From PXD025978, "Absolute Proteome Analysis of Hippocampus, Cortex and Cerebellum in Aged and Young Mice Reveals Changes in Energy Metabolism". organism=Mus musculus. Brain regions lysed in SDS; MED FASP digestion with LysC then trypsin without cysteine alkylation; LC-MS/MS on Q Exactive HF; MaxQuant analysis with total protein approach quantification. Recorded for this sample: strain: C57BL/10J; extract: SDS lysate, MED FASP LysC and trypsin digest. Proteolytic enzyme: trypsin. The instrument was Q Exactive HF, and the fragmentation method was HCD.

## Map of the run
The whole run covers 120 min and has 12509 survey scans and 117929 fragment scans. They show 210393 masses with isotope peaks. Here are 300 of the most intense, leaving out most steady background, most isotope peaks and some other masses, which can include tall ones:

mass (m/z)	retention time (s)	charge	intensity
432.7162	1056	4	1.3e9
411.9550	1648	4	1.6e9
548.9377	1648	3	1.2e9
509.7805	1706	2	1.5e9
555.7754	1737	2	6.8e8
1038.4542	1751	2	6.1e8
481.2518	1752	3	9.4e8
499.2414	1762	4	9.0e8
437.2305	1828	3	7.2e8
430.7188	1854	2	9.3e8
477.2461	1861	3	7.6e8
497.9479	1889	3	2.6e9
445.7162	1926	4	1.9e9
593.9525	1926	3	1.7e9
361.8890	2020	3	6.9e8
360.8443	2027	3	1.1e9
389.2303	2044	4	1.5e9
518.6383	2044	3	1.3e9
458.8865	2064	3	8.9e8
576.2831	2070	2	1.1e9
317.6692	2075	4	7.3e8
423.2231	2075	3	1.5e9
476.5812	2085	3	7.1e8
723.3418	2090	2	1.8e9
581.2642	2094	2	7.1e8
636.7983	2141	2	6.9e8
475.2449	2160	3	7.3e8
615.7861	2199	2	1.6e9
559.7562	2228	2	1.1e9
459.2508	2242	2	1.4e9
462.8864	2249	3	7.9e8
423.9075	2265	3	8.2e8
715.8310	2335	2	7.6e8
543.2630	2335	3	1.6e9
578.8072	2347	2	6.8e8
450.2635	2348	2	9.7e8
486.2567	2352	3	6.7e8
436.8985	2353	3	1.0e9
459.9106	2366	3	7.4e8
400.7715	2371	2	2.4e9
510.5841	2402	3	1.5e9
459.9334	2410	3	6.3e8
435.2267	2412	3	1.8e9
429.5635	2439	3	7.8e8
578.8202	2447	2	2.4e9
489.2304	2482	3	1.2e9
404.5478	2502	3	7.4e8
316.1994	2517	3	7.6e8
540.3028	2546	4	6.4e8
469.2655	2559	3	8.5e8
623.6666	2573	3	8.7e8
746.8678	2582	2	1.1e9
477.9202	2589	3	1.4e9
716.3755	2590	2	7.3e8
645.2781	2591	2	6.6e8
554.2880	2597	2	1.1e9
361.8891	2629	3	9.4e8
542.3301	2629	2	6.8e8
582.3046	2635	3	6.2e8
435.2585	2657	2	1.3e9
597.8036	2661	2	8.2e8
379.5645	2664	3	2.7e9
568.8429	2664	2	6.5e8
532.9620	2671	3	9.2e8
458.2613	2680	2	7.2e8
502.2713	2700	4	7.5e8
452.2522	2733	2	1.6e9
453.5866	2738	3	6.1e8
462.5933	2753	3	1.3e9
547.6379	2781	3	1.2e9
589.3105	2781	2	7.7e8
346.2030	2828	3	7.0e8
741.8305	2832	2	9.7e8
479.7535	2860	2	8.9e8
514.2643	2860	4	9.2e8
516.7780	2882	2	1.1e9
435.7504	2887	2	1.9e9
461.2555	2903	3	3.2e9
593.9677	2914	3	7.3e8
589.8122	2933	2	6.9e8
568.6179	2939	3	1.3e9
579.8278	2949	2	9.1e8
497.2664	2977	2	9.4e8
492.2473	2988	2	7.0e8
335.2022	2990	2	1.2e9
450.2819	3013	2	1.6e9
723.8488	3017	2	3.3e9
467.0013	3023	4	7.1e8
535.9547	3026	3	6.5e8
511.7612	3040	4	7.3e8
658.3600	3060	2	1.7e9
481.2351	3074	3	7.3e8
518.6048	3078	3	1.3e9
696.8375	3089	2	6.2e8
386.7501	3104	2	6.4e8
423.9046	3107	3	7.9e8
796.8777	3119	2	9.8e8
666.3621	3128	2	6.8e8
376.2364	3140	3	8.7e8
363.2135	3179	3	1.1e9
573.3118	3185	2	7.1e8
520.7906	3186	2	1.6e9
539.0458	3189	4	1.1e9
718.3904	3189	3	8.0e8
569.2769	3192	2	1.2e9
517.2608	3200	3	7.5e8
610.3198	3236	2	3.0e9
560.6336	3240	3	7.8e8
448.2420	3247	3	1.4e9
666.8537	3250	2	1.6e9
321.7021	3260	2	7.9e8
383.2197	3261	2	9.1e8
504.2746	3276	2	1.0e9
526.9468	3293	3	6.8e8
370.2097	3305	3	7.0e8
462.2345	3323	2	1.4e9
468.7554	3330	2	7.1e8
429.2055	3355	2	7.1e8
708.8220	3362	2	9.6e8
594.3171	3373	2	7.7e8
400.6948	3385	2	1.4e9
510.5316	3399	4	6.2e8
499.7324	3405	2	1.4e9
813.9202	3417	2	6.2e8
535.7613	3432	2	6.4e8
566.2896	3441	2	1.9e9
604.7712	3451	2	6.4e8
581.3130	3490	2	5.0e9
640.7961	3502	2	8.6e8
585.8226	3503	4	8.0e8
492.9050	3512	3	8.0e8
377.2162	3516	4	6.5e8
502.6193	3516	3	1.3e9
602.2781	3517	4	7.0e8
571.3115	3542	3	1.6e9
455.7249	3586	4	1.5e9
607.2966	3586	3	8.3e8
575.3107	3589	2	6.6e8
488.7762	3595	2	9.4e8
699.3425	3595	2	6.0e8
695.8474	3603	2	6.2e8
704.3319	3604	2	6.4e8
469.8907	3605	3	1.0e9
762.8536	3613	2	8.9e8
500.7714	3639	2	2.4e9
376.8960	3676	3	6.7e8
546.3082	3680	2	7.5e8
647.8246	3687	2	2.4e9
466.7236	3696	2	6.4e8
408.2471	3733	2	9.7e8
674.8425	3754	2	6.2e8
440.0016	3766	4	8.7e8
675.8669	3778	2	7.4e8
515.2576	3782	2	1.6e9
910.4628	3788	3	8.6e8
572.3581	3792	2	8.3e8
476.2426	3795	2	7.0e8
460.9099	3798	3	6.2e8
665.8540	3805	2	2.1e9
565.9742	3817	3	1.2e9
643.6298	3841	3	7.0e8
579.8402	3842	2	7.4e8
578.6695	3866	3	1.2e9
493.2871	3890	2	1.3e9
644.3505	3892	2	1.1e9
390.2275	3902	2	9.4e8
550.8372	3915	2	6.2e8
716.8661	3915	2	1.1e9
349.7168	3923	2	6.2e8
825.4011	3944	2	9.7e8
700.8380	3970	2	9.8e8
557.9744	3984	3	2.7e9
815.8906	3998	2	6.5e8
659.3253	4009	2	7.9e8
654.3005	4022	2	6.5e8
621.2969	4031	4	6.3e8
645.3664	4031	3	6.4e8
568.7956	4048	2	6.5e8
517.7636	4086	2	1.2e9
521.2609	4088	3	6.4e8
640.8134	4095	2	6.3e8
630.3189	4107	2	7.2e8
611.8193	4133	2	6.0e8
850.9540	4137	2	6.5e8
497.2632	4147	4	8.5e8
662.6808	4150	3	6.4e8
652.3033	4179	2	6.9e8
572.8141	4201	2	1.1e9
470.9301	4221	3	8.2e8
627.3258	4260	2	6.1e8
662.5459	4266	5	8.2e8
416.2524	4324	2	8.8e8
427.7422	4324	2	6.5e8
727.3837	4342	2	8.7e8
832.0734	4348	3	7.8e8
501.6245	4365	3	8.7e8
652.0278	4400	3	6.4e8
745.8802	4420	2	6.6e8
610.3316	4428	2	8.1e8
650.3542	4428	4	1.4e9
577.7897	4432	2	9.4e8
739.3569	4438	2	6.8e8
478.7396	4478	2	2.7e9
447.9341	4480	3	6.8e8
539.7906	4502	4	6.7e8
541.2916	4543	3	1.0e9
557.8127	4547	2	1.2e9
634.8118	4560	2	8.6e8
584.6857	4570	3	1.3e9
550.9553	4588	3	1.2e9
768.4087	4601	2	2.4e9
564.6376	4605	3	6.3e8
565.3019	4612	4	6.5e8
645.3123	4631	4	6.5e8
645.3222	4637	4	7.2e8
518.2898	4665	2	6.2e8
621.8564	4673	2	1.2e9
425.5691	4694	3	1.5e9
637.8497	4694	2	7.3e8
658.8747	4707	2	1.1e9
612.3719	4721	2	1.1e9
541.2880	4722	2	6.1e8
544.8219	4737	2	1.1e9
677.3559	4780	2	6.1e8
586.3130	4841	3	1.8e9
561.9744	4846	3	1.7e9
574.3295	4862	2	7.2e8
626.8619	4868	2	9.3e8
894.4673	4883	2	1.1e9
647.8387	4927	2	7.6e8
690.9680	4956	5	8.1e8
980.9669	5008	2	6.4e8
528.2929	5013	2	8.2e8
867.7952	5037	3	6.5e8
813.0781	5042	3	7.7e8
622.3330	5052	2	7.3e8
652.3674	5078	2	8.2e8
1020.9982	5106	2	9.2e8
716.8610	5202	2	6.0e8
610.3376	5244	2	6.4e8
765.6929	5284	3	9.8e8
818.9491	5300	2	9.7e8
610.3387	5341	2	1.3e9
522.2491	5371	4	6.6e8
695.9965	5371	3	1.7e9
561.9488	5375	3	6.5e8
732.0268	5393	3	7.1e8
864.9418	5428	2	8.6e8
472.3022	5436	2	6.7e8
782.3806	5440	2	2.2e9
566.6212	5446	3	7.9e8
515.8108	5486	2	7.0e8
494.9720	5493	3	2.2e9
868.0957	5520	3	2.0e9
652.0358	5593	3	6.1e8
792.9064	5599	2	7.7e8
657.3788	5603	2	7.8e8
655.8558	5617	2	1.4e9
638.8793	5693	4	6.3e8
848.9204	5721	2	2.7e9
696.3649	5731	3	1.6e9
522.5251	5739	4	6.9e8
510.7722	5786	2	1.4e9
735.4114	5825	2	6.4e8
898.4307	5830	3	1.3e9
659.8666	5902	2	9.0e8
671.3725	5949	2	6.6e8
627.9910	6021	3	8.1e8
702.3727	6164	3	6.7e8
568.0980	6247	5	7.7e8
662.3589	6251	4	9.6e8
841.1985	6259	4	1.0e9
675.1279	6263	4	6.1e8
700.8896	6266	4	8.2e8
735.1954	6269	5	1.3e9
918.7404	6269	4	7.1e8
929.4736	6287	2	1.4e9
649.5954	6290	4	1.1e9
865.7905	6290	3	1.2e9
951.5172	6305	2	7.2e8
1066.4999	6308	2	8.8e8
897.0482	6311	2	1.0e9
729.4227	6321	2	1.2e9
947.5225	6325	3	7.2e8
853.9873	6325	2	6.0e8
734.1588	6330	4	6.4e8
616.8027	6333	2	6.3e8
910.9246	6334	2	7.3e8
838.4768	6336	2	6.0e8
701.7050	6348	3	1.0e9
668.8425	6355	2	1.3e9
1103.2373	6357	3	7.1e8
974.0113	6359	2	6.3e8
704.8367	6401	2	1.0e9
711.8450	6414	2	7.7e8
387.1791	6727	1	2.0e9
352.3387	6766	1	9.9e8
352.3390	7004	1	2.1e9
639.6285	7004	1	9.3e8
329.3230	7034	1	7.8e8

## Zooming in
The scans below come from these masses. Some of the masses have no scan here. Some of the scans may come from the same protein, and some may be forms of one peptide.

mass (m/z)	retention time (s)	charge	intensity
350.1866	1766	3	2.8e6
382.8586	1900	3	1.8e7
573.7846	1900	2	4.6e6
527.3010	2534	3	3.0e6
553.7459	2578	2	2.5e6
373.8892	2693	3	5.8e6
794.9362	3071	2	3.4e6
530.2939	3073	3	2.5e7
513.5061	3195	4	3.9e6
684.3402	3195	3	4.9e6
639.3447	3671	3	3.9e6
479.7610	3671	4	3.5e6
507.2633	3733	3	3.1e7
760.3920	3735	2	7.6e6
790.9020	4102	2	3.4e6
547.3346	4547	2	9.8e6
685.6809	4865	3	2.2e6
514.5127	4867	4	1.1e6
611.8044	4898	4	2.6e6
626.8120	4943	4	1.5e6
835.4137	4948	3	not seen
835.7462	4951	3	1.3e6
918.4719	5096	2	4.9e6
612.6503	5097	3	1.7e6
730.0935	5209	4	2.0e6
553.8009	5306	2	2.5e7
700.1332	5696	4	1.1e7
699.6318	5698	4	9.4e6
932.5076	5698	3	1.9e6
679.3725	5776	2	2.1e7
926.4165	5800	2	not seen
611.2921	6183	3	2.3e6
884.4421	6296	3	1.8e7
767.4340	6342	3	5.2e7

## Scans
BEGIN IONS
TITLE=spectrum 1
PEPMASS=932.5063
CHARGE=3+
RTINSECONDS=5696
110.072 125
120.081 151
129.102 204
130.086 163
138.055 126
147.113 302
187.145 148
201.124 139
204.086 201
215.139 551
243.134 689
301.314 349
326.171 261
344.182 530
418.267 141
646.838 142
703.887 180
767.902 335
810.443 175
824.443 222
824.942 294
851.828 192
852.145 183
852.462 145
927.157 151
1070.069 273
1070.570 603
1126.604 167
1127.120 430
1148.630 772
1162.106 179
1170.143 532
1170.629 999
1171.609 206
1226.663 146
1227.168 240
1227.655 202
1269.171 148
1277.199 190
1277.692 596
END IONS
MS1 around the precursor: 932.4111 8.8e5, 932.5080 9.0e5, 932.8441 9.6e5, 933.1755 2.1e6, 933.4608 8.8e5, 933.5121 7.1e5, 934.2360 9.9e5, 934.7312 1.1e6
Hits:
- LETLSLNNNHLRELPSTFGQLSALK - 0.90
Protein: Leucine-rich repeat-containing protein 57 (Lrrc57, Q9D1G5)
Annotated peaks: imm. H at 110.072 | imm. F at 120.081 | y1-H2O at 129.102 | y1-NH3 at 130.086 | y1 at 147.113 | y4-NH3^2+ at 201.124 | a2 at 215.139 | b2 at 243.134 | b3-H2O at 326.171 | b3 at 344.182 | y4 at 418.267 | b13^2+ at 767.902 | b14^2+ at 824.443 | b14^2+ iso1 at 824.942 | y19^2+ at 1070.069 | y19^2+ iso1 at 1070.570 | y20^2+ at 1126.604 | y11 at 1148.630 | y22^2+ at 1226.663 | y22^2+ iso1 at 1227.168 | y23^2+ at 1277.199

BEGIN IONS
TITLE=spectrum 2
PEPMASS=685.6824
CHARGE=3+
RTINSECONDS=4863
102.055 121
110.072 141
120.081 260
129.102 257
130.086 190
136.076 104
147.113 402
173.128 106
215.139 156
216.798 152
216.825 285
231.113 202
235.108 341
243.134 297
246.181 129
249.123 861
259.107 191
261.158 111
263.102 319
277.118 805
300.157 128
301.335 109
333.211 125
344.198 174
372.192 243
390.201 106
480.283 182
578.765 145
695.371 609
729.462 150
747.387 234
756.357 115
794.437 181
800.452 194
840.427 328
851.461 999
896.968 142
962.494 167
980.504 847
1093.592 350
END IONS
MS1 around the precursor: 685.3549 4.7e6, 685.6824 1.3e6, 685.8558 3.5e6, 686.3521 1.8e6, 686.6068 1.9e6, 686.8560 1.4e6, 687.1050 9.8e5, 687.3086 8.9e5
Hits:
- DFIWGHREDVPSLEGAVK - 0.90
Protein: GDP-fucose protein O-fucosyltransferase 2 (Pofut2, Q8VHI3)
Annotated peaks: imm. E at 102.055 | imm. H at 110.072 | imm. F at 120.081 | y1-H2O at 129.102 | y1-NH3 at 130.086 | y1 at 147.113 | a2 at 235.108 | y2 at 246.181 | b2 at 263.102 | int. LEG at 300.157 | b9^2+ at 578.765 | y14^2+ at 747.387 | y8 at 800.452 | y15^2+ at 840.427 | y16^2+ at 896.968
Looks chimeric with: EFIEGVSQFSVK, charge 2, m/z 685.36; its peaks: b2 at 277.118 | y3 at 333.211 | b3 at 390.201 | y4 at 480.283 | y6 at 695.371 | y7 at 794.437 | y8 at 851.461 | y9 at 980.504 | y10 at 1093.592

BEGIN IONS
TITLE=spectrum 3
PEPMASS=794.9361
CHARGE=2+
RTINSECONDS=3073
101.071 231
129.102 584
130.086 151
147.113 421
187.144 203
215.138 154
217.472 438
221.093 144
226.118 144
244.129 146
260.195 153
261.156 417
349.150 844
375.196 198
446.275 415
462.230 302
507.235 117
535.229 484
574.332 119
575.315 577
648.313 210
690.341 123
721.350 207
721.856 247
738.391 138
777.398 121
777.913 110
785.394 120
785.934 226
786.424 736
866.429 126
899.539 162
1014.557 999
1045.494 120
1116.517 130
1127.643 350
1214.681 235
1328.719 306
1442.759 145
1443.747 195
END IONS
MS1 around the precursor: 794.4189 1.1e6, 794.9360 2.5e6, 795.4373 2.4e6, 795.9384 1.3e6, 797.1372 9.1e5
Hits:
- LTSNLRTIDLSNNK - 0.99
Protein: Leucine-rich repeat-containing protein 57 (Lrrc57, Q9D1G5)
Annotated peaks: y1-H2O at 129.102 | y1-NH3 at 130.086 | y1 at 147.113 | a2 at 187.144 | b2 at 215.138 | y2-NH3 at 244.129 | y2 at 261.156 | y3 at 375.196 | y4 at 462.230 | y5 at 575.315 | y6 at 690.341 | y13^2+ at 738.391 | precursor-H2O^2+ at 785.934 | precursor-NH3^2+ at 786.424 | b8 at 899.539 | b9 at 1014.557 | b10 at 1127.643 | b11 at 1214.681 | b12 at 1328.719 | b13 at 1442.759

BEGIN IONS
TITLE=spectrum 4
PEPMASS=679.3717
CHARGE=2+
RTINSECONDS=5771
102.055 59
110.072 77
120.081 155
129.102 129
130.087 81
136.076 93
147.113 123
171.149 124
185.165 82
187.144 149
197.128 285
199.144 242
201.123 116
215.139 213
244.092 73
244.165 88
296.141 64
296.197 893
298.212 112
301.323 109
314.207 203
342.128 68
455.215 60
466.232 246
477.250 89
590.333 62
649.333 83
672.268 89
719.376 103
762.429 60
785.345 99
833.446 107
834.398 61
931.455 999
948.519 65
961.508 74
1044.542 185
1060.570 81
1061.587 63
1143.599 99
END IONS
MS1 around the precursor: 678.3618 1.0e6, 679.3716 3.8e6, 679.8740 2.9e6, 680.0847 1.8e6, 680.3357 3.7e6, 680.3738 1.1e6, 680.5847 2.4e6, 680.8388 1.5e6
Hits:
- LTVLPDELCNLK - 0.99
Protein: Leucine-rich repeat-containing protein 57 (Lrrc57, Q9D1G5)
Annotated peaks: imm. E at 102.055 | y1-H2O at 129.102 | y1-NH3 at 130.087 | y1 at 147.113 | a2 at 187.144 | b2-H2O at 197.128 | int. TV at 201.123 | b2 at 215.139 | b3-H2O at 296.197 | b3 at 314.207 | int. PDE at 342.128 | int. LPDE at 455.215 | y8^2+ at 466.232 | y4 at 477.250 | y5 at 590.333 | int. PDELCN at 672.268 | y6 at 719.376 | y7 at 834.398 | y8 at 931.455 | y9 at 1044.542 | y10 at 1143.599

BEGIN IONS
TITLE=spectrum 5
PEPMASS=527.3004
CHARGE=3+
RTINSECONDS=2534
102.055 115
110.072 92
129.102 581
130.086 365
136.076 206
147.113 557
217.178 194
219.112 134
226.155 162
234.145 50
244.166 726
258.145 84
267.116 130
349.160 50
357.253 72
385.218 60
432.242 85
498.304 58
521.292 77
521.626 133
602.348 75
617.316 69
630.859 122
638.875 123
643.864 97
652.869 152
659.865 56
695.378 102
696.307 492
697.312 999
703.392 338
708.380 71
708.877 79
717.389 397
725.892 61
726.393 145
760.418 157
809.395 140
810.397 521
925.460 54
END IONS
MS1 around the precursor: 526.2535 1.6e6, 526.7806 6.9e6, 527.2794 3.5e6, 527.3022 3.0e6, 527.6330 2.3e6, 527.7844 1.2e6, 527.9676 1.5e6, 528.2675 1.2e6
Hits:
- RVEILARYTTTEK - 0.90
Protein: VPS35 endosomal protein-sorting factor-like (Vps35l, Q8BWQ6)
Annotated peaks: imm. E at 102.055 | y1-H2O at 129.102 | y1-NH3 at 130.086 | imm. Y at 136.076 | y1 at 147.113 | y2-H2O at 258.145 | b3 at 385.218 | b4 at 498.304 | precursor-H2O^3+ at 521.292 | precursor-NH3^3+ at 521.626 | b10^2+ at 602.348 | b11-H2O^2+ at 643.864 | b11^2+ at 652.869 | y12-H2O^2+ at 703.392 | b12-H2O^2+ at 708.380 | b12-NH3^2+ at 708.877 | b12^2+ at 717.389

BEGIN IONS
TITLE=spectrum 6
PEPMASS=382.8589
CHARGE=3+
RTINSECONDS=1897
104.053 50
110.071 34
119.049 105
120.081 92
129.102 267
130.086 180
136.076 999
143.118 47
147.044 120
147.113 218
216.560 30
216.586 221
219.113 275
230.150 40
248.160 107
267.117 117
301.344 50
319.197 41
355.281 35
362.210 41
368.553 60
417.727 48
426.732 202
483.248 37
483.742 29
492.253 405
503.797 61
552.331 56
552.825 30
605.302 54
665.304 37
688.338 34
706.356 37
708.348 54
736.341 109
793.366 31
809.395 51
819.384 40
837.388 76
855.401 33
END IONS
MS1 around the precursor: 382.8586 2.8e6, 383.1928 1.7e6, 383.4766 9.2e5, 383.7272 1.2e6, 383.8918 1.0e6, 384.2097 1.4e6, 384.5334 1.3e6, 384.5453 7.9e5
Hits:
- YMERFTATK - 0.95
Protein: Leucine-rich repeat-containing protein 57 (Lrrc57, Q9D1G5)
Annotated peaks: imm. M at 104.053 | imm. F at 120.081 | y1-H2O at 129.102 | y1-NH3 at 130.086 | imm. Y at 136.076 | y1 at 147.113 | y2-H2O at 230.150 | y2 at 248.160 | a2 at 267.117 | y3 at 319.197 | y6^2+ at 362.210 | y7-H2O^2+ at 417.727 | y7^2+ at 426.732 | y8-H2O^2+ at 483.248 | y8-NH3^2+ at 483.742 | y8^2+ at 492.253

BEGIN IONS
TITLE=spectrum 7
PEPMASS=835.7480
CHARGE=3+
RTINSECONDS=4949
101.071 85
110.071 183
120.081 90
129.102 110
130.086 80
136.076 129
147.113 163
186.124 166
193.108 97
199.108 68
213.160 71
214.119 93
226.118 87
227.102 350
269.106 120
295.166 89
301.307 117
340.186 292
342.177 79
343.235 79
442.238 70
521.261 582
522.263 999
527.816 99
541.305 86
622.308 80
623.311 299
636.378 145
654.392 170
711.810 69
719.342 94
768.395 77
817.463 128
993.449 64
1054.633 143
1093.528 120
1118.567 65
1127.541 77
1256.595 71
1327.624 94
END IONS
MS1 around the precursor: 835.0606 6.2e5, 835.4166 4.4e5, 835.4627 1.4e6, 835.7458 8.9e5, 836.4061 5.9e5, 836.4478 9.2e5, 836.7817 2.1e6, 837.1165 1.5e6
Hits:
- HMTPDRAFEDSYPQLQSIIQK isolated at M+1 - 0.60
Protein: VPS35 endosomal protein-sorting factor-like (Vps35l, Q8BWQ6), if the peptide is right
Annotated peaks: imm. Q at 101.071 | imm. H at 110.071 | imm. F at 120.081 | y1-H2O at 129.102 | y1-NH3 at 130.086 | imm. Y at 136.076 | y1 at 147.113 | b2 at 269.106 | y9^2+ at 527.816 | b17-H2O^2+ at 993.449 | y9 at 1054.633 | y19^2+ at 1118.567

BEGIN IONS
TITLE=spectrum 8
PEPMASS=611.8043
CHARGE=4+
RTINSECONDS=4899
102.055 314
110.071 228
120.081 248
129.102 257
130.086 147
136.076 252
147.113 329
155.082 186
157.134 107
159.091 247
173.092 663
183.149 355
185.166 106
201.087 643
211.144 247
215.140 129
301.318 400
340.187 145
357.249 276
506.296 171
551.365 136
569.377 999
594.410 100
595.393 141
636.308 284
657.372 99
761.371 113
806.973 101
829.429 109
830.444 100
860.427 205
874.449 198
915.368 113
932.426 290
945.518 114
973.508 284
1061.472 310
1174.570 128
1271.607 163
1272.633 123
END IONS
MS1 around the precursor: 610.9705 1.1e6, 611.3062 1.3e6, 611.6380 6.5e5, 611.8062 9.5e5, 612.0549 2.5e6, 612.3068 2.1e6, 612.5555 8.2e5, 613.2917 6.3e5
Hits:
- AELASCRLETVPLECGDYHPLK - 0.90
Protein: VPS35 endosomal protein-sorting factor-like (Vps35l, Q8BWQ6)
Annotated peaks: imm. E at 102.055 | imm. H at 110.071 | y1-H2O at 129.102 | y1-NH3 at 130.086 | imm. Y at 136.076 | y1 at 147.113 | a2 at 173.092 | int. PL-CO at 183.149 | b2 at 201.087 | int. PL at 211.144 | int. PLE at 340.187 | y3 at 357.249 | y11^2+ at 636.308 | y5 at 657.372 | y8 at 932.426 | y9 at 1061.472 | y11 at 1271.607

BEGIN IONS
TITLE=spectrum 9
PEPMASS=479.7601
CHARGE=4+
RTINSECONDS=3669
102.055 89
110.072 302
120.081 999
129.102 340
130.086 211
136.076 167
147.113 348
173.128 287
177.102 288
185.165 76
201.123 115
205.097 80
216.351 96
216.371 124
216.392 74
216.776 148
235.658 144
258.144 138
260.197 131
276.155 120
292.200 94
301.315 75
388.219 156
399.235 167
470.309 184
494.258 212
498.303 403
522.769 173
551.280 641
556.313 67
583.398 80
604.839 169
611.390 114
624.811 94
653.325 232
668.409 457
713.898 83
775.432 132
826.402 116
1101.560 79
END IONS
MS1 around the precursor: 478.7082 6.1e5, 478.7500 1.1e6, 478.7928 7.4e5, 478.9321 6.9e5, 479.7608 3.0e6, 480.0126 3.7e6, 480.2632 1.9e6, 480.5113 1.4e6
Hits:
- IREVLGFGGPDTRLEEK - 0.99
Protein: 1-phosphatidylinositol 4,5-bisphosphate phosphodiesterase beta-3 (Plcb3, P51432)
Annotated peaks: imm. E at 102.055 | imm. F at 120.081 | y1-H2O at 129.102 | y1-NH3 at 130.086 | y1 at 147.113 | int. GF-CO at 177.102 | int. GF at 205.097 | y2-H2O at 258.144 | y2 at 276.155 | y6^2+ at 388.219 | b3 at 399.235 | a4 at 470.309 | y8^2+ at 494.258 | b4 at 498.303 | y9^2+ at 522.769 | y10^2+ at 551.280 | b5 at 611.390 | y11^2+ at 624.811 | y12^2+ at 653.325 | b6 at 668.409 | y6 at 775.432 | y10 at 1101.560

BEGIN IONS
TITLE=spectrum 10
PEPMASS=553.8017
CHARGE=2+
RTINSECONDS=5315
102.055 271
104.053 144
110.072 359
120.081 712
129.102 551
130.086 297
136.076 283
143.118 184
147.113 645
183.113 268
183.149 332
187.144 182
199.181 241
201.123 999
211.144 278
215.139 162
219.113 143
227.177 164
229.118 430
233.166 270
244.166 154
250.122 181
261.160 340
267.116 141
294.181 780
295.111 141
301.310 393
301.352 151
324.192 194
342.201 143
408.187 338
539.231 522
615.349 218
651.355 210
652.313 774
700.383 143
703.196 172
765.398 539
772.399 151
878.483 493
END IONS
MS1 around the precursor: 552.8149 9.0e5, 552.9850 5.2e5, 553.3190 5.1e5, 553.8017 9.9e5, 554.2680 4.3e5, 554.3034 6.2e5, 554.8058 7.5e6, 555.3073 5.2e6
Hits:
- EVLLLMSACK - 0.99
Protein: Isoform 2 of Synaptoporin (Synpr, Q8BGN8-2) (or a close relative)
Annotated peaks: a1 at 102.055 | imm. M at 104.053 | y1-H2O at 129.102 | y1-NH3 at 130.086 | y1 at 147.113 | int. LL-CO at 199.181 | a2 at 201.123 | int. LL at 227.177 | b2 at 229.118 | y2 at 250.122 | b3-H2O at 324.192 | b3 at 342.201 | y4 at 408.187 | y5 at 539.231 | y6 at 652.313 | y7 at 765.398 | y8 at 878.483

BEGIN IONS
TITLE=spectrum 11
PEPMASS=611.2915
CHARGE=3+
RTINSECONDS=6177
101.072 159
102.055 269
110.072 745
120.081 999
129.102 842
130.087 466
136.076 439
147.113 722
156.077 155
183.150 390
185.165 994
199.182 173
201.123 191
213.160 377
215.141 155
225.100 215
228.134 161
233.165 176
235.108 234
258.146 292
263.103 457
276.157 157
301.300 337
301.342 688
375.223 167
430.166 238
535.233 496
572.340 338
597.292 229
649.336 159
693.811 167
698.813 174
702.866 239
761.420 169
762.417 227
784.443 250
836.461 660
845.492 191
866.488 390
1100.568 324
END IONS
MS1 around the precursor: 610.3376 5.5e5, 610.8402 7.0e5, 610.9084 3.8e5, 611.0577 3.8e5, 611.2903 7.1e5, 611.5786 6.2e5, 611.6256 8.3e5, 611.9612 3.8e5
Hits: unknown

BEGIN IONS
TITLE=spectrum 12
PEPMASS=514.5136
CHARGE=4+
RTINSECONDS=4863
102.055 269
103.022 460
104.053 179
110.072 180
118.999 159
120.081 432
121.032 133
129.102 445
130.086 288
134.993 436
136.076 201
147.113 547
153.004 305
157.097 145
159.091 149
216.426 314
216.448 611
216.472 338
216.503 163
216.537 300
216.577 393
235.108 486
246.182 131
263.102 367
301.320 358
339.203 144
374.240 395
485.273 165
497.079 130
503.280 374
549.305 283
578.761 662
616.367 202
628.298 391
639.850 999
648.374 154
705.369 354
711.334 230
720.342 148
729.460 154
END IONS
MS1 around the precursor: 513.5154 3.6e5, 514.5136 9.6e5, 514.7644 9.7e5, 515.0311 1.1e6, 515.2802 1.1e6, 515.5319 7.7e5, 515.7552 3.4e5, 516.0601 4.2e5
Same neutral mass as scan 2, in a different charge state and at about the same time. Recurring here: scan 2's b2, b9^2+, y1 and y2.
Hits:
- DFIWGHREDVPSLEGAVK - 0.90
Protein: GDP-fucose protein O-fucosyltransferase 2 (Pofut2, Q8VHI3)
Annotated peaks: imm. E at 102.055 | imm. H at 110.072 | imm. F at 120.081 | y1-H2O at 129.102 | y1-NH3 at 130.086 | y1 at 147.113 | imm. W at 159.091 | a2 at 235.108 | y2 at 246.182 | b2 at 263.102 | y4 at 374.240 | y5-H2O at 485.273 | y5 at 503.280 | b9^2+ at 578.761 | y6 at 616.367 | b10^2+ at 628.298 | b12-H2O^2+ at 711.334 | b12^2+ at 720.342

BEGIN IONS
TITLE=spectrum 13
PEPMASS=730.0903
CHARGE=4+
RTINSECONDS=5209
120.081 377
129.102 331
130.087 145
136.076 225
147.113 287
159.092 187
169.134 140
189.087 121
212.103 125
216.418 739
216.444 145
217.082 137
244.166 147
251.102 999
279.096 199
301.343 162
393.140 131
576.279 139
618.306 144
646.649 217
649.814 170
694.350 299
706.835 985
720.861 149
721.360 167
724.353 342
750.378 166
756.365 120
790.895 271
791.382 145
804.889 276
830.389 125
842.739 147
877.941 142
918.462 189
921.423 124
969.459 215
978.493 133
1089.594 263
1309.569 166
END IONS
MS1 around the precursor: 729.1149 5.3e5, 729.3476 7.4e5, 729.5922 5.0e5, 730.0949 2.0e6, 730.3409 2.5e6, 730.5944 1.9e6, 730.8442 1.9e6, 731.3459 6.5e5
Hits:
- YRTRTSQGNSFNPVWDEEPFDFPK - 0.90
Protein: 1-phosphatidylinositol 4,5-bisphosphate phosphodiesterase beta-3 (Plcb3, P51432)
Annotated peaks: imm. F at 120.081 | y1-H2O at 129.102 | y1-NH3 at 130.087 | imm. Y at 136.076 | y1 at 147.113 | imm. W at 159.092 | y2 at 244.166 | b10^2+ at 576.279 | b11^2+ at 649.814 | b12^2+ at 706.835 | y6 at 750.378 | b14^2+ at 804.889 | y10 at 1309.569

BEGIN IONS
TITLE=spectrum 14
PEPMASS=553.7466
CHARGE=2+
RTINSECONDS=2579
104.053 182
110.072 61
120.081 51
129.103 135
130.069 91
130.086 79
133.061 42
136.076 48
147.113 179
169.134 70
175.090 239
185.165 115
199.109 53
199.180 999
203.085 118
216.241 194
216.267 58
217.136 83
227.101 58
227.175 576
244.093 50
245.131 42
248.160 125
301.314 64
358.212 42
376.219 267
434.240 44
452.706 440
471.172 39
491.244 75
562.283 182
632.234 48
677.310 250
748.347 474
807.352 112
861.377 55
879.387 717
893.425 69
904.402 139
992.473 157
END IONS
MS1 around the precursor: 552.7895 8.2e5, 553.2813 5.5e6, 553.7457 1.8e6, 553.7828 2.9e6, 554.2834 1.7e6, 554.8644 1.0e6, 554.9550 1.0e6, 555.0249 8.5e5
Hits:
- MAPEEDWTK - 0.99
Protein: GDP-fucose protein O-fucosyltransferase 2 (Pofut2, Q8VHI3)
Annotated peaks: imm. M at 104.053 | y1-H2O at 129.103 | y1-NH3 at 130.086 | y1 at 147.113 | a2 at 175.090 | b2 at 203.085 | y2 at 248.160 | y3 at 434.240 | y7^2+ at 452.706 | int. PEED at 471.172 | y6 at 807.352 | y7 at 904.402

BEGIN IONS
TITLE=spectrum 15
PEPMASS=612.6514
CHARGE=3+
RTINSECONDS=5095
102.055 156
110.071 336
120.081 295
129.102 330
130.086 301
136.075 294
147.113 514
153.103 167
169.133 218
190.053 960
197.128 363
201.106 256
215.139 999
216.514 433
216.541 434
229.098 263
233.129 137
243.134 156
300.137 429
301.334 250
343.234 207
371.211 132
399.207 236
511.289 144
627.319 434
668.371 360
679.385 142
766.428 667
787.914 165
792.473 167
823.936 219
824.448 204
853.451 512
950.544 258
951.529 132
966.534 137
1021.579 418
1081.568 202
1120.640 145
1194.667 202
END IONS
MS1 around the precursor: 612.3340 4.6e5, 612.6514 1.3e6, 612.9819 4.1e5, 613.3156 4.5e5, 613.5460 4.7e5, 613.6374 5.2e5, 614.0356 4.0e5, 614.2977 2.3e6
Hits:
- [+42.0106]-M[+15.9949]DPVSQVASAGTFRALK - 0.99
Protein: Isoform 2 of Synaptoporin (Synpr, Q8BGN8-2)
Annotated peaks: imm. F at 120.081 | y1-H2O at 129.102 | y1-NH3 at 130.086 | y1 at 147.113 | b1 at 190.053 | y10^2+ at 511.289 | y13^2+ at 668.371 | y15^2+ at 766.428 | y7 at 792.473 | y16^2+ at 823.936 | y9 at 950.544 | y10 at 1021.579 | y11 at 1120.640

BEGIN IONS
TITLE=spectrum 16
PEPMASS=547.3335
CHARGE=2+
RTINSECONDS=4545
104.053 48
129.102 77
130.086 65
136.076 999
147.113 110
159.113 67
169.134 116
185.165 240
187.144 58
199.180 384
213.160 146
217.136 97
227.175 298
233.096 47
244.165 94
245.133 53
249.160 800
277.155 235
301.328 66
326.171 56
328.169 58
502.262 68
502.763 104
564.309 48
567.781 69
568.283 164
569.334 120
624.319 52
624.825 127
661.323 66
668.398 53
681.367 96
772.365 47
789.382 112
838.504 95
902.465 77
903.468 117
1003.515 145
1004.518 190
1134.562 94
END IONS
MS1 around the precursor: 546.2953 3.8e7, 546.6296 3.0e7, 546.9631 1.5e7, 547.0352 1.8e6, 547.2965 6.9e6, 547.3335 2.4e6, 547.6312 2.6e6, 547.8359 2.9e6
Hits:
- AAIGLVPEVPK - 0.90
Protein: VPS35 endosomal protein-sorting factor-like (Vps35l, Q8BWQ6)
Annotated peaks: y1-H2O at 129.102 | y1-NH3 at 130.086 | y1 at 147.113 | y2 at 244.165 | y5 at 569.334 | y6 at 668.398 | y8 at 838.504
Looks chimeric with: YIILMTLQDRNEK, charge 3, m/z 546.29; its peaks: b2 at 277.155 | y5 at 661.323 | y6 at 789.382 | y7 at 902.465 | y8 at 1003.515 | y9 at 1134.562

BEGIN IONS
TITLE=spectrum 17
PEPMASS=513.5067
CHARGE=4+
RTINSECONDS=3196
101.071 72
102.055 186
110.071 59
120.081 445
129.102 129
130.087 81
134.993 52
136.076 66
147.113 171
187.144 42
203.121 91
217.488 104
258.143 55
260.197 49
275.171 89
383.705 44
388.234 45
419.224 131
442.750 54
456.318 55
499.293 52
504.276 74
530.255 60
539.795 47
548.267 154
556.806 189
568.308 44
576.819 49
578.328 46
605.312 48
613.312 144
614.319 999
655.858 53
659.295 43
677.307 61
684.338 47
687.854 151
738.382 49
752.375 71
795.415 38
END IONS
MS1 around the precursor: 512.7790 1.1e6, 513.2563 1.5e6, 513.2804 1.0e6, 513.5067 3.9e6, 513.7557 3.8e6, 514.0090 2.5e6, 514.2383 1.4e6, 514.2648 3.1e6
Hits:
- VRTRLEELDDFEEGSQK - 0.99
Protein: VPS35 endosomal protein-sorting factor-like (Vps35l, Q8BWQ6)
Annotated peaks: imm. Q at 101.071 | imm. E at 102.055 | b2-NH3^2+ at 120.081 | y1-H2O at 129.102 | y1-NH3 at 130.087 | y1 at 147.113 | y2-NH3 at 258.143 | y2 at 275.171 | y4 at 419.224 | b7^2+ at 442.750 | b8^2+ at 499.293 | y5-H2O at 530.255 | y5 at 548.267 | b9^2+ at 556.806 | b10-H2O^2+ at 605.312 | b10^2+ at 614.319 | y6-H2O at 659.295 | y6 at 677.307 | precursor^3+ at 684.338 | b11^2+ at 687.854 | b12^2+ at 752.375

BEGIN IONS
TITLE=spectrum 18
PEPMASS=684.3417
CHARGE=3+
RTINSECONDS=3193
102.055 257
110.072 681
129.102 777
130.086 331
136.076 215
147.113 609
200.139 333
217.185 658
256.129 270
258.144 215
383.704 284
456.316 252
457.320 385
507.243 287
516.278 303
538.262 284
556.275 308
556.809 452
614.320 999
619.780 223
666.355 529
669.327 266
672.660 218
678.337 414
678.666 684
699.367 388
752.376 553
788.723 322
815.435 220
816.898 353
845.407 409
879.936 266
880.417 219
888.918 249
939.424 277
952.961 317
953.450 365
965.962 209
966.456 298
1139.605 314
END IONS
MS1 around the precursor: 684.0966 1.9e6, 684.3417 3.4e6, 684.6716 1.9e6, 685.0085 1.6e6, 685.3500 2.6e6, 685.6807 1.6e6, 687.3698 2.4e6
The same neutral mass as scan 17, in a different charge state and at about the same time. Shared peaks include scan 17's b9^2+, b10^2+, b12^2+ and y1.
Hits:
- VRTRLEELDDFEEGSQK - 0.90
Protein: VPS35 endosomal protein-sorting factor-like (Vps35l, Q8BWQ6)
Annotated peaks: imm. E at 102.055 | y1-H2O at 129.102 | y1-NH3 at 130.086 | y1 at 147.113 | y2-NH3 at 258.144 | b9^2+ at 556.809 | b10^2+ at 614.320 | precursor-H2O^3+ at 678.337 | precursor-NH3^3+ at 678.666 | b12^2+ at 752.376 | b13^2+ at 816.898 | b14^2+ at 845.407 | b15-NH3^2+ at 880.417 | b15^2+ at 888.918 | b16^2+ at 952.961

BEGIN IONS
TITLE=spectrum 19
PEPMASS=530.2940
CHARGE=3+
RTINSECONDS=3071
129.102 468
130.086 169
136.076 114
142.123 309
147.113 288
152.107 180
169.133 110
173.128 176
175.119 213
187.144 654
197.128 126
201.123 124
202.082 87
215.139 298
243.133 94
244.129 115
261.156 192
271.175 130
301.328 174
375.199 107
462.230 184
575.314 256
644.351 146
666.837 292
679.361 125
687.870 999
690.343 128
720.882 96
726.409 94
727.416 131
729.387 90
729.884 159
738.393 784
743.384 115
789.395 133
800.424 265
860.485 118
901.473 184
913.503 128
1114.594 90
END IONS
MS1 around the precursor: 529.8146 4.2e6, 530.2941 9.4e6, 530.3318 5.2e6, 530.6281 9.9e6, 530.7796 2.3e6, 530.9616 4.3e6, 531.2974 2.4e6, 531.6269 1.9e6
Same neutral mass as scan 3, in a different charge state and at about the same time. Recurring here: that scan's b2, y1, y2, y3, y4, y5, y6 and y13^2+.
Hits:
- LTSNLRTIDLSNNK - 0.99
Protein: Leucine-rich repeat-containing protein 57 (Lrrc57, Q9D1G5)
Annotated peaks: y1-H2O at 129.102 | y1-NH3 at 130.086 | y1 at 147.113 | int. LS-CO at 173.128 | a2 at 187.144 | b2-H2O at 197.128 | int. LS at 201.123 | int. SN at 202.082 | b2 at 215.139 | y2-NH3 at 244.129 | y2 at 261.156 | y3 at 375.199 | y4 at 462.230 | y5 at 575.314 | y11^2+ at 644.351 | y12-NH3^2+ at 679.361 | y12^2+ at 687.870 | y6 at 690.343 | y13-H2O^2+ at 729.387 | y13-NH3^2+ at 729.884 | y13^2+ at 738.393

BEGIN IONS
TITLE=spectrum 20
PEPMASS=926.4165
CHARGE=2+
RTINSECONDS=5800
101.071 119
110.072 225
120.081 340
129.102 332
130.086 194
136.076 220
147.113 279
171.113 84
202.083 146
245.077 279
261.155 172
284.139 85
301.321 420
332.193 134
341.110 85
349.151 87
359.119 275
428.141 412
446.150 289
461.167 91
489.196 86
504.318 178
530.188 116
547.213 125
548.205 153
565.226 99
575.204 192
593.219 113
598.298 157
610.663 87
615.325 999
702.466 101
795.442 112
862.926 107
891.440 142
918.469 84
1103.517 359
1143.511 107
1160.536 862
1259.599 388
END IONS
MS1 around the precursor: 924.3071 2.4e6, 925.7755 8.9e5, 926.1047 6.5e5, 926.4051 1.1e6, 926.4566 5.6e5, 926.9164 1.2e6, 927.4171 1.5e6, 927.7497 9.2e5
Hits:
- DENSFVGPDFEPWANK - 0.99
Protein: VPS35 endosomal protein-sorting factor-like (Vps35l, Q8BWQ6)
Annotated peaks: imm. F at 120.081 | y1-H2O at 129.102 | y1-NH3 at 130.086 | y1 at 147.113 | int. NS at 202.083 | b2 at 245.077 | y2 at 261.155 | int. PW at 284.139 | y3 at 332.193 | b3-H2O at 341.110 | int. NSF at 349.151 | b3 at 359.119 | b4-H2O at 428.141 | b4 at 446.150 | int. PDFE at 489.196 | a5 at 565.226 | b5-H2O at 575.204 | b5 at 593.219 | y5-NH3 at 598.298 | y5 at 615.325 | y7 at 891.440 | y9 at 1103.517 | y10-NH3 at 1143.511 | y10 at 1160.536 | y11 at 1259.599

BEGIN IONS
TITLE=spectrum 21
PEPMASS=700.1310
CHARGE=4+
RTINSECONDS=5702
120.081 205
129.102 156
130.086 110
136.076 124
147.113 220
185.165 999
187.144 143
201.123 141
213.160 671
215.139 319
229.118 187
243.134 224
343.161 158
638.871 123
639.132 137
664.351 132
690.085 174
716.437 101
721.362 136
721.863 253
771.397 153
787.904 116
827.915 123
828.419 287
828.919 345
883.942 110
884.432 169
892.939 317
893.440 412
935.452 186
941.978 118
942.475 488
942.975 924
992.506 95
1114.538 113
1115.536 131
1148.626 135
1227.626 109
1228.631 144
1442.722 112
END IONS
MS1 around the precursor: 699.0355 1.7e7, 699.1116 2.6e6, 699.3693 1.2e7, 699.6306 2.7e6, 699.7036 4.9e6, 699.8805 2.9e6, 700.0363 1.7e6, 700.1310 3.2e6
Hits:
- LETLSLNNNHLRELPSTFGQLSALK isolated at M+2 - 0.30
- LETLSLNNN[+0.9840]HLRELPSTFGQLSALK isolated at M+1 - 0.10
- LETLSLNN[+0.9840]NHLRELPSTFGQLSALK isolated at M+1 - 0.10
- LETLSLN[+0.9840]NNHLRELPSTFGQLSALK isolated at M+1 - 0.10
A deamidated peptide is hard to tell from a heavier isotope of the unmodified one.
Protein: Leucine-rich repeat-containing protein 57 (Lrrc57, Q9D1G5), if the peptide is right
Annotated peaks, assuming the first: imm. F at 120.081 | y1-H2O at 129.102 | y1-NH3 at 130.086 | y1 at 147.113 | y4-NH3^2+ at 201.123 | a2 at 215.139 | b2 at 243.134 | y7 at 716.437 | y11 at 1148.626

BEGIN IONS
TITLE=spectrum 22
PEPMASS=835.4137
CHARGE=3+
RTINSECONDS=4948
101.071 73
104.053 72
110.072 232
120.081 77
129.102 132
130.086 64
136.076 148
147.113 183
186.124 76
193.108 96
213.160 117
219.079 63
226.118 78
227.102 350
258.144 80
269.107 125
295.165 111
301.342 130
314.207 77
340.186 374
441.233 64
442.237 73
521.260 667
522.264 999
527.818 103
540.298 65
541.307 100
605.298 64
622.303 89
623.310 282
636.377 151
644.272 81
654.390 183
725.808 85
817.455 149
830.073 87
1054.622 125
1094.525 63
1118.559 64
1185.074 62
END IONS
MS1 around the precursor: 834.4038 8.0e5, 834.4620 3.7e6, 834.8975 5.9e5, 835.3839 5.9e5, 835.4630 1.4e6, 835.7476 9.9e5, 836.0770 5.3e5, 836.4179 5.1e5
Hits:
- HMTPDRAFEDSYPQLQSIIQK - 0.60
Protein: VPS35 endosomal protein-sorting factor-like (Vps35l, Q8BWQ6), if the peptide is right
Annotated peaks: imm. Q at 101.071 | imm. M at 104.053 | imm. H at 110.072 | imm. F at 120.081 | y1-H2O at 129.102 | y1-NH3 at 130.086 | imm. Y at 136.076 | y1 at 147.113 | y2-NH3 at 258.144 | b2 at 269.107 | int. SII at 314.207 | y9^2+ at 527.818 | b11^2+ at 644.272 | b12^2+ at 725.808 | y9 at 1054.622 | y19^2+ at 1118.559

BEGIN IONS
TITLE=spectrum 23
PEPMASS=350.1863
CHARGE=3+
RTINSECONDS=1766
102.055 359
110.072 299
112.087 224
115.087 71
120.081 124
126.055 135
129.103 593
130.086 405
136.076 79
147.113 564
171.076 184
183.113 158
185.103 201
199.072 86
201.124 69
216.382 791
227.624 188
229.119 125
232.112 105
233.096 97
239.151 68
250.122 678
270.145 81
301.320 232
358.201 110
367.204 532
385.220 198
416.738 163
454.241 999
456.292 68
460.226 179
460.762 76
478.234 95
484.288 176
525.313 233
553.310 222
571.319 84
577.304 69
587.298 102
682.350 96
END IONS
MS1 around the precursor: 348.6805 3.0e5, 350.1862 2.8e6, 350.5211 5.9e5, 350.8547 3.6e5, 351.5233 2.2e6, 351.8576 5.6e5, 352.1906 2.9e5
Hits:
- ESVRVEVCK - 0.99
Protein: VPS35 endosomal protein-sorting factor-like (Vps35l, Q8BWQ6)
Annotated peaks: a1 at 102.055 | imm. R-NH3 at 112.087 | y1-H2O at 129.103 | y1-NH3 at 130.086 | y1 at 147.113 | b2-H2O at 199.072 | int. VE-CO at 201.124 | b4-H2O^2+ at 227.624 | int. VE at 229.119 | y2-H2O at 232.112 | y2-NH3 at 233.096 | y2 at 250.122 | y6-H2O^2+ at 358.201 | y6^2+ at 367.204 | int. RVE at 385.220 | y7^2+ at 416.738 | b4-H2O at 454.241 | y4-H2O at 460.226 | y4 at 478.234 | int. VRVE at 484.288 | b5-H2O at 553.310 | b5 at 571.319 | y5 at 577.304 | b6-H2O at 682.350

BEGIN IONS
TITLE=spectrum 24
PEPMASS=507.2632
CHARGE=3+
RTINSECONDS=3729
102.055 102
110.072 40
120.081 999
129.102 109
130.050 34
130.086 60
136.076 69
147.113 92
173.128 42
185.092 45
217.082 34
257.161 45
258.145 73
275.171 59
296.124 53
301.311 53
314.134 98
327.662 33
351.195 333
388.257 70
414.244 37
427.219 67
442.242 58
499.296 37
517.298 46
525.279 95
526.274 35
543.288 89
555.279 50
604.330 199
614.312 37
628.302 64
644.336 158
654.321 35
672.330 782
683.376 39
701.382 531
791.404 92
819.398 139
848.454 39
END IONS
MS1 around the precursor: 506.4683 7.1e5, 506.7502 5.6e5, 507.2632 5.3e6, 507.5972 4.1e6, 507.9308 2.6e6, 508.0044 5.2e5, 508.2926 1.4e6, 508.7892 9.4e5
Hits:
- DRGLTEFPSELQK - 0.99
Protein: Leucine-rich repeat-containing protein 57 (Lrrc57, Q9D1G5)
Annotated peaks: imm. E at 102.055 | imm. F at 120.081 | y1-H2O at 129.102 | y1-NH3 at 130.086 | y1 at 147.113 | int. PS at 185.092 | int. SE at 217.082 | y2-H2O at 257.161 | y2-NH3 at 258.145 | y2 at 275.171 | int. PSE-H2O at 296.124 | int. PSE at 314.134 | b6-H2O^2+ at 327.662 | y6^2+ at 351.195 | y3 at 388.257 | a4 at 414.244 | int. PSEL at 427.219 | b4 at 442.242 | y4 at 517.298 | b5-H2O at 525.279 | b5 at 543.288 | int. PSELQ at 555.279 | y5 at 604.330 | a6 at 644.336 | b6-H2O at 654.321 | b6 at 672.330 | y6-H2O at 683.376 | y6 at 701.382 | a7 at 791.404 | b7 at 819.398 | y7 at 848.454

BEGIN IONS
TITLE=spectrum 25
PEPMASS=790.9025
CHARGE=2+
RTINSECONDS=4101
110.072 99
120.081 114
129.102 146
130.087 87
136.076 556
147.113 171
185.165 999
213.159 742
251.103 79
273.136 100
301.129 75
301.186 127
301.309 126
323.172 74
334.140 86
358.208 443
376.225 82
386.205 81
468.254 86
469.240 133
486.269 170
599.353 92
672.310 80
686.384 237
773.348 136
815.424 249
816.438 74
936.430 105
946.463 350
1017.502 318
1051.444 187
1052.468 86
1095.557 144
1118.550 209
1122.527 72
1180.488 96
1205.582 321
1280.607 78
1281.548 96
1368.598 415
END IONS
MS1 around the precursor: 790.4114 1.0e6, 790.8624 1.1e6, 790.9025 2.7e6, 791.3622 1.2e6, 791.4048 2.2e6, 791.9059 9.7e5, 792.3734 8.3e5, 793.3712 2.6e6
Hits:
- VLYSTAMESIQGPGK - 0.99
Protein: Phosphatidylinositol 4-phosphate 5-kinase type-1 beta (Pip5k1b, P70181)
Annotated peaks: y1-H2O at 129.102 | y1-NH3 at 130.087 | imm. Y at 136.076 | y1 at 147.113 | a2 at 185.165 | b2 at 213.159 | int. YS at 251.103 | y3 at 301.186 | y4 at 358.208 | b3 at 376.225 | int. SIQG at 386.205 | y5-NH3 at 469.240 | y5 at 486.269 | y6 at 599.353 | y7 at 686.384 | y8 at 815.424 | y9 at 946.463 | y10 at 1017.502 | y11 at 1118.550 | y12 at 1205.582 | b12 at 1280.607

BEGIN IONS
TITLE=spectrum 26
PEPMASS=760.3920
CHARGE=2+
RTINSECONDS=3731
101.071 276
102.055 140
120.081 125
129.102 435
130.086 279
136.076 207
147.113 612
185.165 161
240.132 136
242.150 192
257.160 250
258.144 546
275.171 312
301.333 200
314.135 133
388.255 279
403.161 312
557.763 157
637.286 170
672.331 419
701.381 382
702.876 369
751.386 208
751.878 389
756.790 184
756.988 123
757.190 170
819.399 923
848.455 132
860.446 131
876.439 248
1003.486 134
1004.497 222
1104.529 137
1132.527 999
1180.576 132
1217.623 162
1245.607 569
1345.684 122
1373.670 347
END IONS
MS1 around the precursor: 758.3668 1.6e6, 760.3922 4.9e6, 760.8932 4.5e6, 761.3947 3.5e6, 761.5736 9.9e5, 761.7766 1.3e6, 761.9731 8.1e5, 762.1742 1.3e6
Same neutral mass as scan 24, at another charge and at about the same time. The peaks in common include that scan's b6, b7, y1, y2, y3, y6 and y7.
Hits:
- DRGLTEFPSELQK - 0.99
Protein: Leucine-rich repeat-containing protein 57 (Lrrc57, Q9D1G5)
Annotated peaks: imm. Q at 101.071 | imm. E at 102.055 | imm. F at 120.081 | y1-H2O at 129.102 | y1-NH3 at 130.086 | y1 at 147.113 | int. LQ at 242.150 | y2-H2O at 257.160 | y2-NH3 at 258.144 | y2 at 275.171 | int. PSE at 314.135 | y3 at 388.255 | b10-H2O^2+ at 557.763 | b6 at 672.331 | y6 at 701.381 | y12^2+ at 702.876 | precursor-H2O^2+ at 751.386 | precursor-NH3^2+ at 751.878 | b7 at 819.399 | y7 at 848.455 | b9 at 1003.486 | a10 at 1104.529 | b10 at 1132.527 | a11 at 1217.623 | b11 at 1245.607 | b12 at 1373.670

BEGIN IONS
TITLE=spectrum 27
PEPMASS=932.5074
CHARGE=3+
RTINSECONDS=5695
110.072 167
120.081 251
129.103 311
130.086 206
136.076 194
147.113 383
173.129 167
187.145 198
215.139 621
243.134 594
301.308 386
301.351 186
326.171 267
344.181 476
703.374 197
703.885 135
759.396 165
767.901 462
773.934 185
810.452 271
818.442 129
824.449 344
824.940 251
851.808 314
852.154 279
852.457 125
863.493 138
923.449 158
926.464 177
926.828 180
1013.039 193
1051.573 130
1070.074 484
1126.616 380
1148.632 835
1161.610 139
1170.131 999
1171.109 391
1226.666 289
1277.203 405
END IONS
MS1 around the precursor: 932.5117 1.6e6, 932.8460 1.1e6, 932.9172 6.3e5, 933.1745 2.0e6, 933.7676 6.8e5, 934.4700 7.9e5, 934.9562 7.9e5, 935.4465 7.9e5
Same precursor as scan 1 and at about the same time. Shared peaks include that scan's b13^2+, b14^2+, y1, y11, y19^2+, y20^2+, y22^2+ and y23^2+.
Hits:
- LETLSLNNNHLRELPSTFGQLSALK - 0.99
Protein: Leucine-rich repeat-containing protein 57 (Lrrc57, Q9D1G5)
Annotated peaks: imm. H at 110.072 | imm. F at 120.081 | y1-H2O at 129.103 | y1-NH3 at 130.086 | y1 at 147.113 | a2 at 215.139 | b2 at 243.134 | b3-H2O at 326.171 | b3 at 344.181 | b12^2+ at 703.374 | b13-NH3^2+ at 759.396 | b13^2+ at 767.901 | y14^2+ at 773.934 | b14^2+ at 824.449 | y8 at 863.493 | precursor-NH3^3+ at 926.828 | y18^2+ at 1013.039 | y10 at 1051.573 | y19^2+ at 1070.074 | y20^2+ at 1126.616 | y11 at 1148.632 | y21-NH3^2+ at 1161.610 | y21^2+ at 1170.131 | y22^2+ at 1226.666 | y23^2+ at 1277.203

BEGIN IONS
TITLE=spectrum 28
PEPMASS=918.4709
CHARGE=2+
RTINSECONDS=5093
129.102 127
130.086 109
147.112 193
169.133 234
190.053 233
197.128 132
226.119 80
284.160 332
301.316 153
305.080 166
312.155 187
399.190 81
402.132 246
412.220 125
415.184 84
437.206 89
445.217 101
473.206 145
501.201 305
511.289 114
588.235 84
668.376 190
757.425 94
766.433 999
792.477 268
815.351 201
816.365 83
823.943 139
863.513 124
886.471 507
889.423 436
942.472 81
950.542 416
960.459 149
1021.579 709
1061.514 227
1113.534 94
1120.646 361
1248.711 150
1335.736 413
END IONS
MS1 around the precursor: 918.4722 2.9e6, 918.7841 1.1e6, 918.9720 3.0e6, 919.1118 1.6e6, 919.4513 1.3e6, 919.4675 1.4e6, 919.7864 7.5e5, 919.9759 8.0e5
Same neutral mass as scan 15, at another charge and at about the same time. Recurring here: scan 15's y7, y9, y10, y10^2+, y11, y13^2+, y15^2+ and y16^2+.
Hits:
- [+42.0106]-M[+15.9949]DPVSQVASAGTFRALK - 0.99
Protein: Isoform 2 of Synaptoporin (Synpr, Q8BGN8-2)
Annotated peaks: y1-H2O at 129.102 | y1-NH3 at 130.086 | y1 at 147.112 | int. PV-CO at 169.133 | b1 at 190.053 | int. PV at 197.128 | int. PVS at 284.160 | b2 at 305.080 | int. DPV at 312.155 | int. DPVS at 399.190 | b3 at 402.132 | int. PVSQ at 412.220 | b4-CH4SO at 437.206 | a4 at 473.206 | b4 at 501.201 | y10^2+ at 511.289 | b5 at 588.235 | y13^2+ at 668.376 | y15-H2O^2+ at 757.425 | y15^2+ at 766.433 | y7 at 792.477 | y16^2+ at 823.943 | y8 at 863.513 | precursor-CH4SO^2+ at 886.471 | y9 at 950.542 | y10 at 1021.579 | y11 at 1120.646 | y12 at 1248.711 | y13 at 1335.736

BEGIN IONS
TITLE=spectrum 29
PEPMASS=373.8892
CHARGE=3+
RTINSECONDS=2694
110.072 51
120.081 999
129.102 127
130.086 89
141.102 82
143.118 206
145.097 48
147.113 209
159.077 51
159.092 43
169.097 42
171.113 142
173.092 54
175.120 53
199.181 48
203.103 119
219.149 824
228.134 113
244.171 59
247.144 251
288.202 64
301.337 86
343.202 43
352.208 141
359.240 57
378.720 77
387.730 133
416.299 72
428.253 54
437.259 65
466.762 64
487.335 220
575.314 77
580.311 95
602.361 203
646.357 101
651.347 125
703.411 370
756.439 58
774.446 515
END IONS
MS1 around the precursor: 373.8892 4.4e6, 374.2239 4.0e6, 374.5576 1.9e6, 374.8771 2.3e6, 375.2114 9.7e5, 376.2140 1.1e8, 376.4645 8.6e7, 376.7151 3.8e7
Hits:
- VFVATDAIRK - 0.99
Protein: GDP-fucose protein O-fucosyltransferase 2 (Pofut2, Q8VHI3)
Annotated peaks: imm. F at 120.081 | y1-H2O at 129.102 | y1-NH3 at 130.086 | int. VA-CO at 143.118 | int. AT-CO at 145.097 | y1 at 147.113 | int. VA at 171.113 | int. AT at 173.092 | a2 at 219.149 | y4^2+ at 244.171 | b2 at 247.144 | y6-H2O^2+ at 343.202 | y6^2+ at 352.208 | y7-H2O^2+ at 378.720 | y7^2+ at 387.730 | y3 at 416.299 | y8-H2O^2+ at 428.253 | y8^2+ at 437.259 | y4 at 487.335 | y5 at 602.361 | y6 at 703.411 | y7-H2O at 756.439 | y7 at 774.446

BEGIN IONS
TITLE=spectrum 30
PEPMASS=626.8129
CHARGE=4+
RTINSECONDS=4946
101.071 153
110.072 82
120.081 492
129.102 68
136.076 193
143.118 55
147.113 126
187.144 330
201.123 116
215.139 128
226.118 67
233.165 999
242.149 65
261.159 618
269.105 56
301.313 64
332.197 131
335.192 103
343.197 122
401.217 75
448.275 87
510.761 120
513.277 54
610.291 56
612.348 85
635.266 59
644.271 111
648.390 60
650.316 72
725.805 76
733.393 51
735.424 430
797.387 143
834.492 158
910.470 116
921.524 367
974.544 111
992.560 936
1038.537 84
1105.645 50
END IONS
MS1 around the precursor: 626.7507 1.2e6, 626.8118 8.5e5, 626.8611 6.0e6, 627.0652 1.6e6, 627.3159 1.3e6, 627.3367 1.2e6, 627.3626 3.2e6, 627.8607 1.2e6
Hits:
- HMTPDRAFEDSYPQLQSIIQK - 0.60
Protein: VPS35 endosomal protein-sorting factor-like (Vps35l, Q8BWQ6), if the peptide is right
Annotated peaks: imm. Q at 101.071 | imm. H at 110.072 | imm. F at 120.081 | y1-H2O at 129.102 | imm. Y at 136.076 | y1 at 147.113 | b2 at 269.105 | b11-H2O^2+ at 635.266 | b11^2+ at 644.271 | b12^2+ at 725.805
Looks chimeric with: FLASVSTVLTSK, charge 2, m/z 626.86; its peaks: b2 at 261.159 | b3 at 332.197 | y3 at 335.192 | y4 at 448.275 | y6 at 648.390 | y7 at 735.424 | y8 at 834.492 | y9 at 921.524 | y10 at 992.560 | y11 at 1105.645

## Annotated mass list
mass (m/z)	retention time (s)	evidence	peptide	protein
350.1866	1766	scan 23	ESVRVEVCK	Vps35l
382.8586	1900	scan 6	YMERFTATK	Lrrc57
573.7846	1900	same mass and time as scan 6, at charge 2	YMERFTATK	Lrrc57
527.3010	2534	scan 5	RVEILARYTTTEK	Vps35l
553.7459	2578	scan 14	MAPEEDWTK	Pofut2
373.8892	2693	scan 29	VFVATDAIRK	Pofut2
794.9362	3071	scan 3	LTSNLRTIDLSNNK	Lrrc57
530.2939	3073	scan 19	LTSNLRTIDLSNNK	Lrrc57
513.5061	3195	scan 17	VRTRLEELDDFEEGSQK	Vps35l
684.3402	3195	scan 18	VRTRLEELDDFEEGSQK	Vps35l
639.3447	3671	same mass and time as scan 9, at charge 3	IREVLGFGGPDTRLEEK	Plcb3
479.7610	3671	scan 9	IREVLGFGGPDTRLEEK	Plcb3
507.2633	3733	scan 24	DRGLTEFPSELQK	Lrrc57
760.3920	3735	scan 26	DRGLTEFPSELQK	Lrrc57
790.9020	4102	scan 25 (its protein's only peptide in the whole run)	VLYSTAMESIQGPGK	Pip5k1b (rests on one peptide)
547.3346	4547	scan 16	AAIGLVPEVPK	Vps35l
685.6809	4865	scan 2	DFIWGHREDVPSLEGAVK	Pofut2
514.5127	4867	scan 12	DFIWGHREDVPSLEGAVK	Pofut2
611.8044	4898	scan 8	AELASCRLETVPLECGDYHPLK	Vps35l
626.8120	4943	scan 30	HMTPDRAFEDSYPQLQSIIQK (uncertain)	Vps35l, if the peptide is right
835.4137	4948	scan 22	HMTPDRAFEDSYPQLQSIIQK (uncertain)	Vps35l, if the peptide is right
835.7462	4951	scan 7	HMTPDRAFEDSYPQLQSIIQK isolated at M+1 (uncertain)	Vps35l, if the peptide is right
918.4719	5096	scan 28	[+42.0106]-M[+15.9949]DPVSQVASAGTFRALK	Synpr
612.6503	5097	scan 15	[+42.0106]-M[+15.9949]DPVSQVASAGTFRALK	Synpr
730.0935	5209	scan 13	YRTRTSQGNSFNPVWDEEPFDFPK	Plcb3
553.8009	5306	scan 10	EVLLLMSACK	Synpr (or a close relative)
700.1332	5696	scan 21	LETLSLNNNHLRELPSTFGQLSALK isolated at M+2 (only a guess)	Lrrc57, if the peptide is right
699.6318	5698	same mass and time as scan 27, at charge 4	LETLSLNNNHLRELPSTFGQLSALK	Lrrc57
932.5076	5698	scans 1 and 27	LETLSLNNNHLRELPSTFGQLSALK	Lrrc57
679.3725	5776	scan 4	LTVLPDELCNLK	Lrrc57
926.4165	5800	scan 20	DENSFVGPDFEPWANK	Vps35l
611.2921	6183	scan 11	unlabelled	-
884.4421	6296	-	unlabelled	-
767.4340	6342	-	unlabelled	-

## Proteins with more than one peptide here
- Scans 1, 3, 4, 6, 19, 24, 26 and 27: 5 peptides of Leucine-rich repeat-containing protein 57 (Lrrc57, Q9D1G5). These scans cover residues 23-49, 74-85, 87-111 and 227-235 of its 239 residues. Scan 21 may belong here too.
- Scans 2, 12, 14 and 29: 3 peptides of GDP-fucose protein O-fucosyltransferase 2 (Pofut2, Q8VHI3). These scans cover residues 267-275, 297-314 and 328-337 of its 429 residues.
- Scans 5, 8, 16, 17, 18, 20 and 23: 6 peptides of VPS35 endosomal protein-sorting factor-like (Vps35l, Q8BWQ6). These scans cover residues 15-36, 105-133, 158-174, 579-587 and 747-757 of its 963 residues. Scans 7, 22 and 30 may belong here too.
- Scans 9 and 13: 2 peptides of 1-phosphatidylinositol 4,5-bisphosphate phosphodiesterase beta-3 (Plcb3, P51432). These scans cover residues 86-102 and 763-786 of its 1234 residues.
- Scans 10, 15 and 28: 2 peptides of Isoform 2 of Synaptoporin (Synpr, Q8BGN8-2). These scans cover residues 1-17 and 170-179 of its 285 residues. 1 of the peptides could also come from a close relative.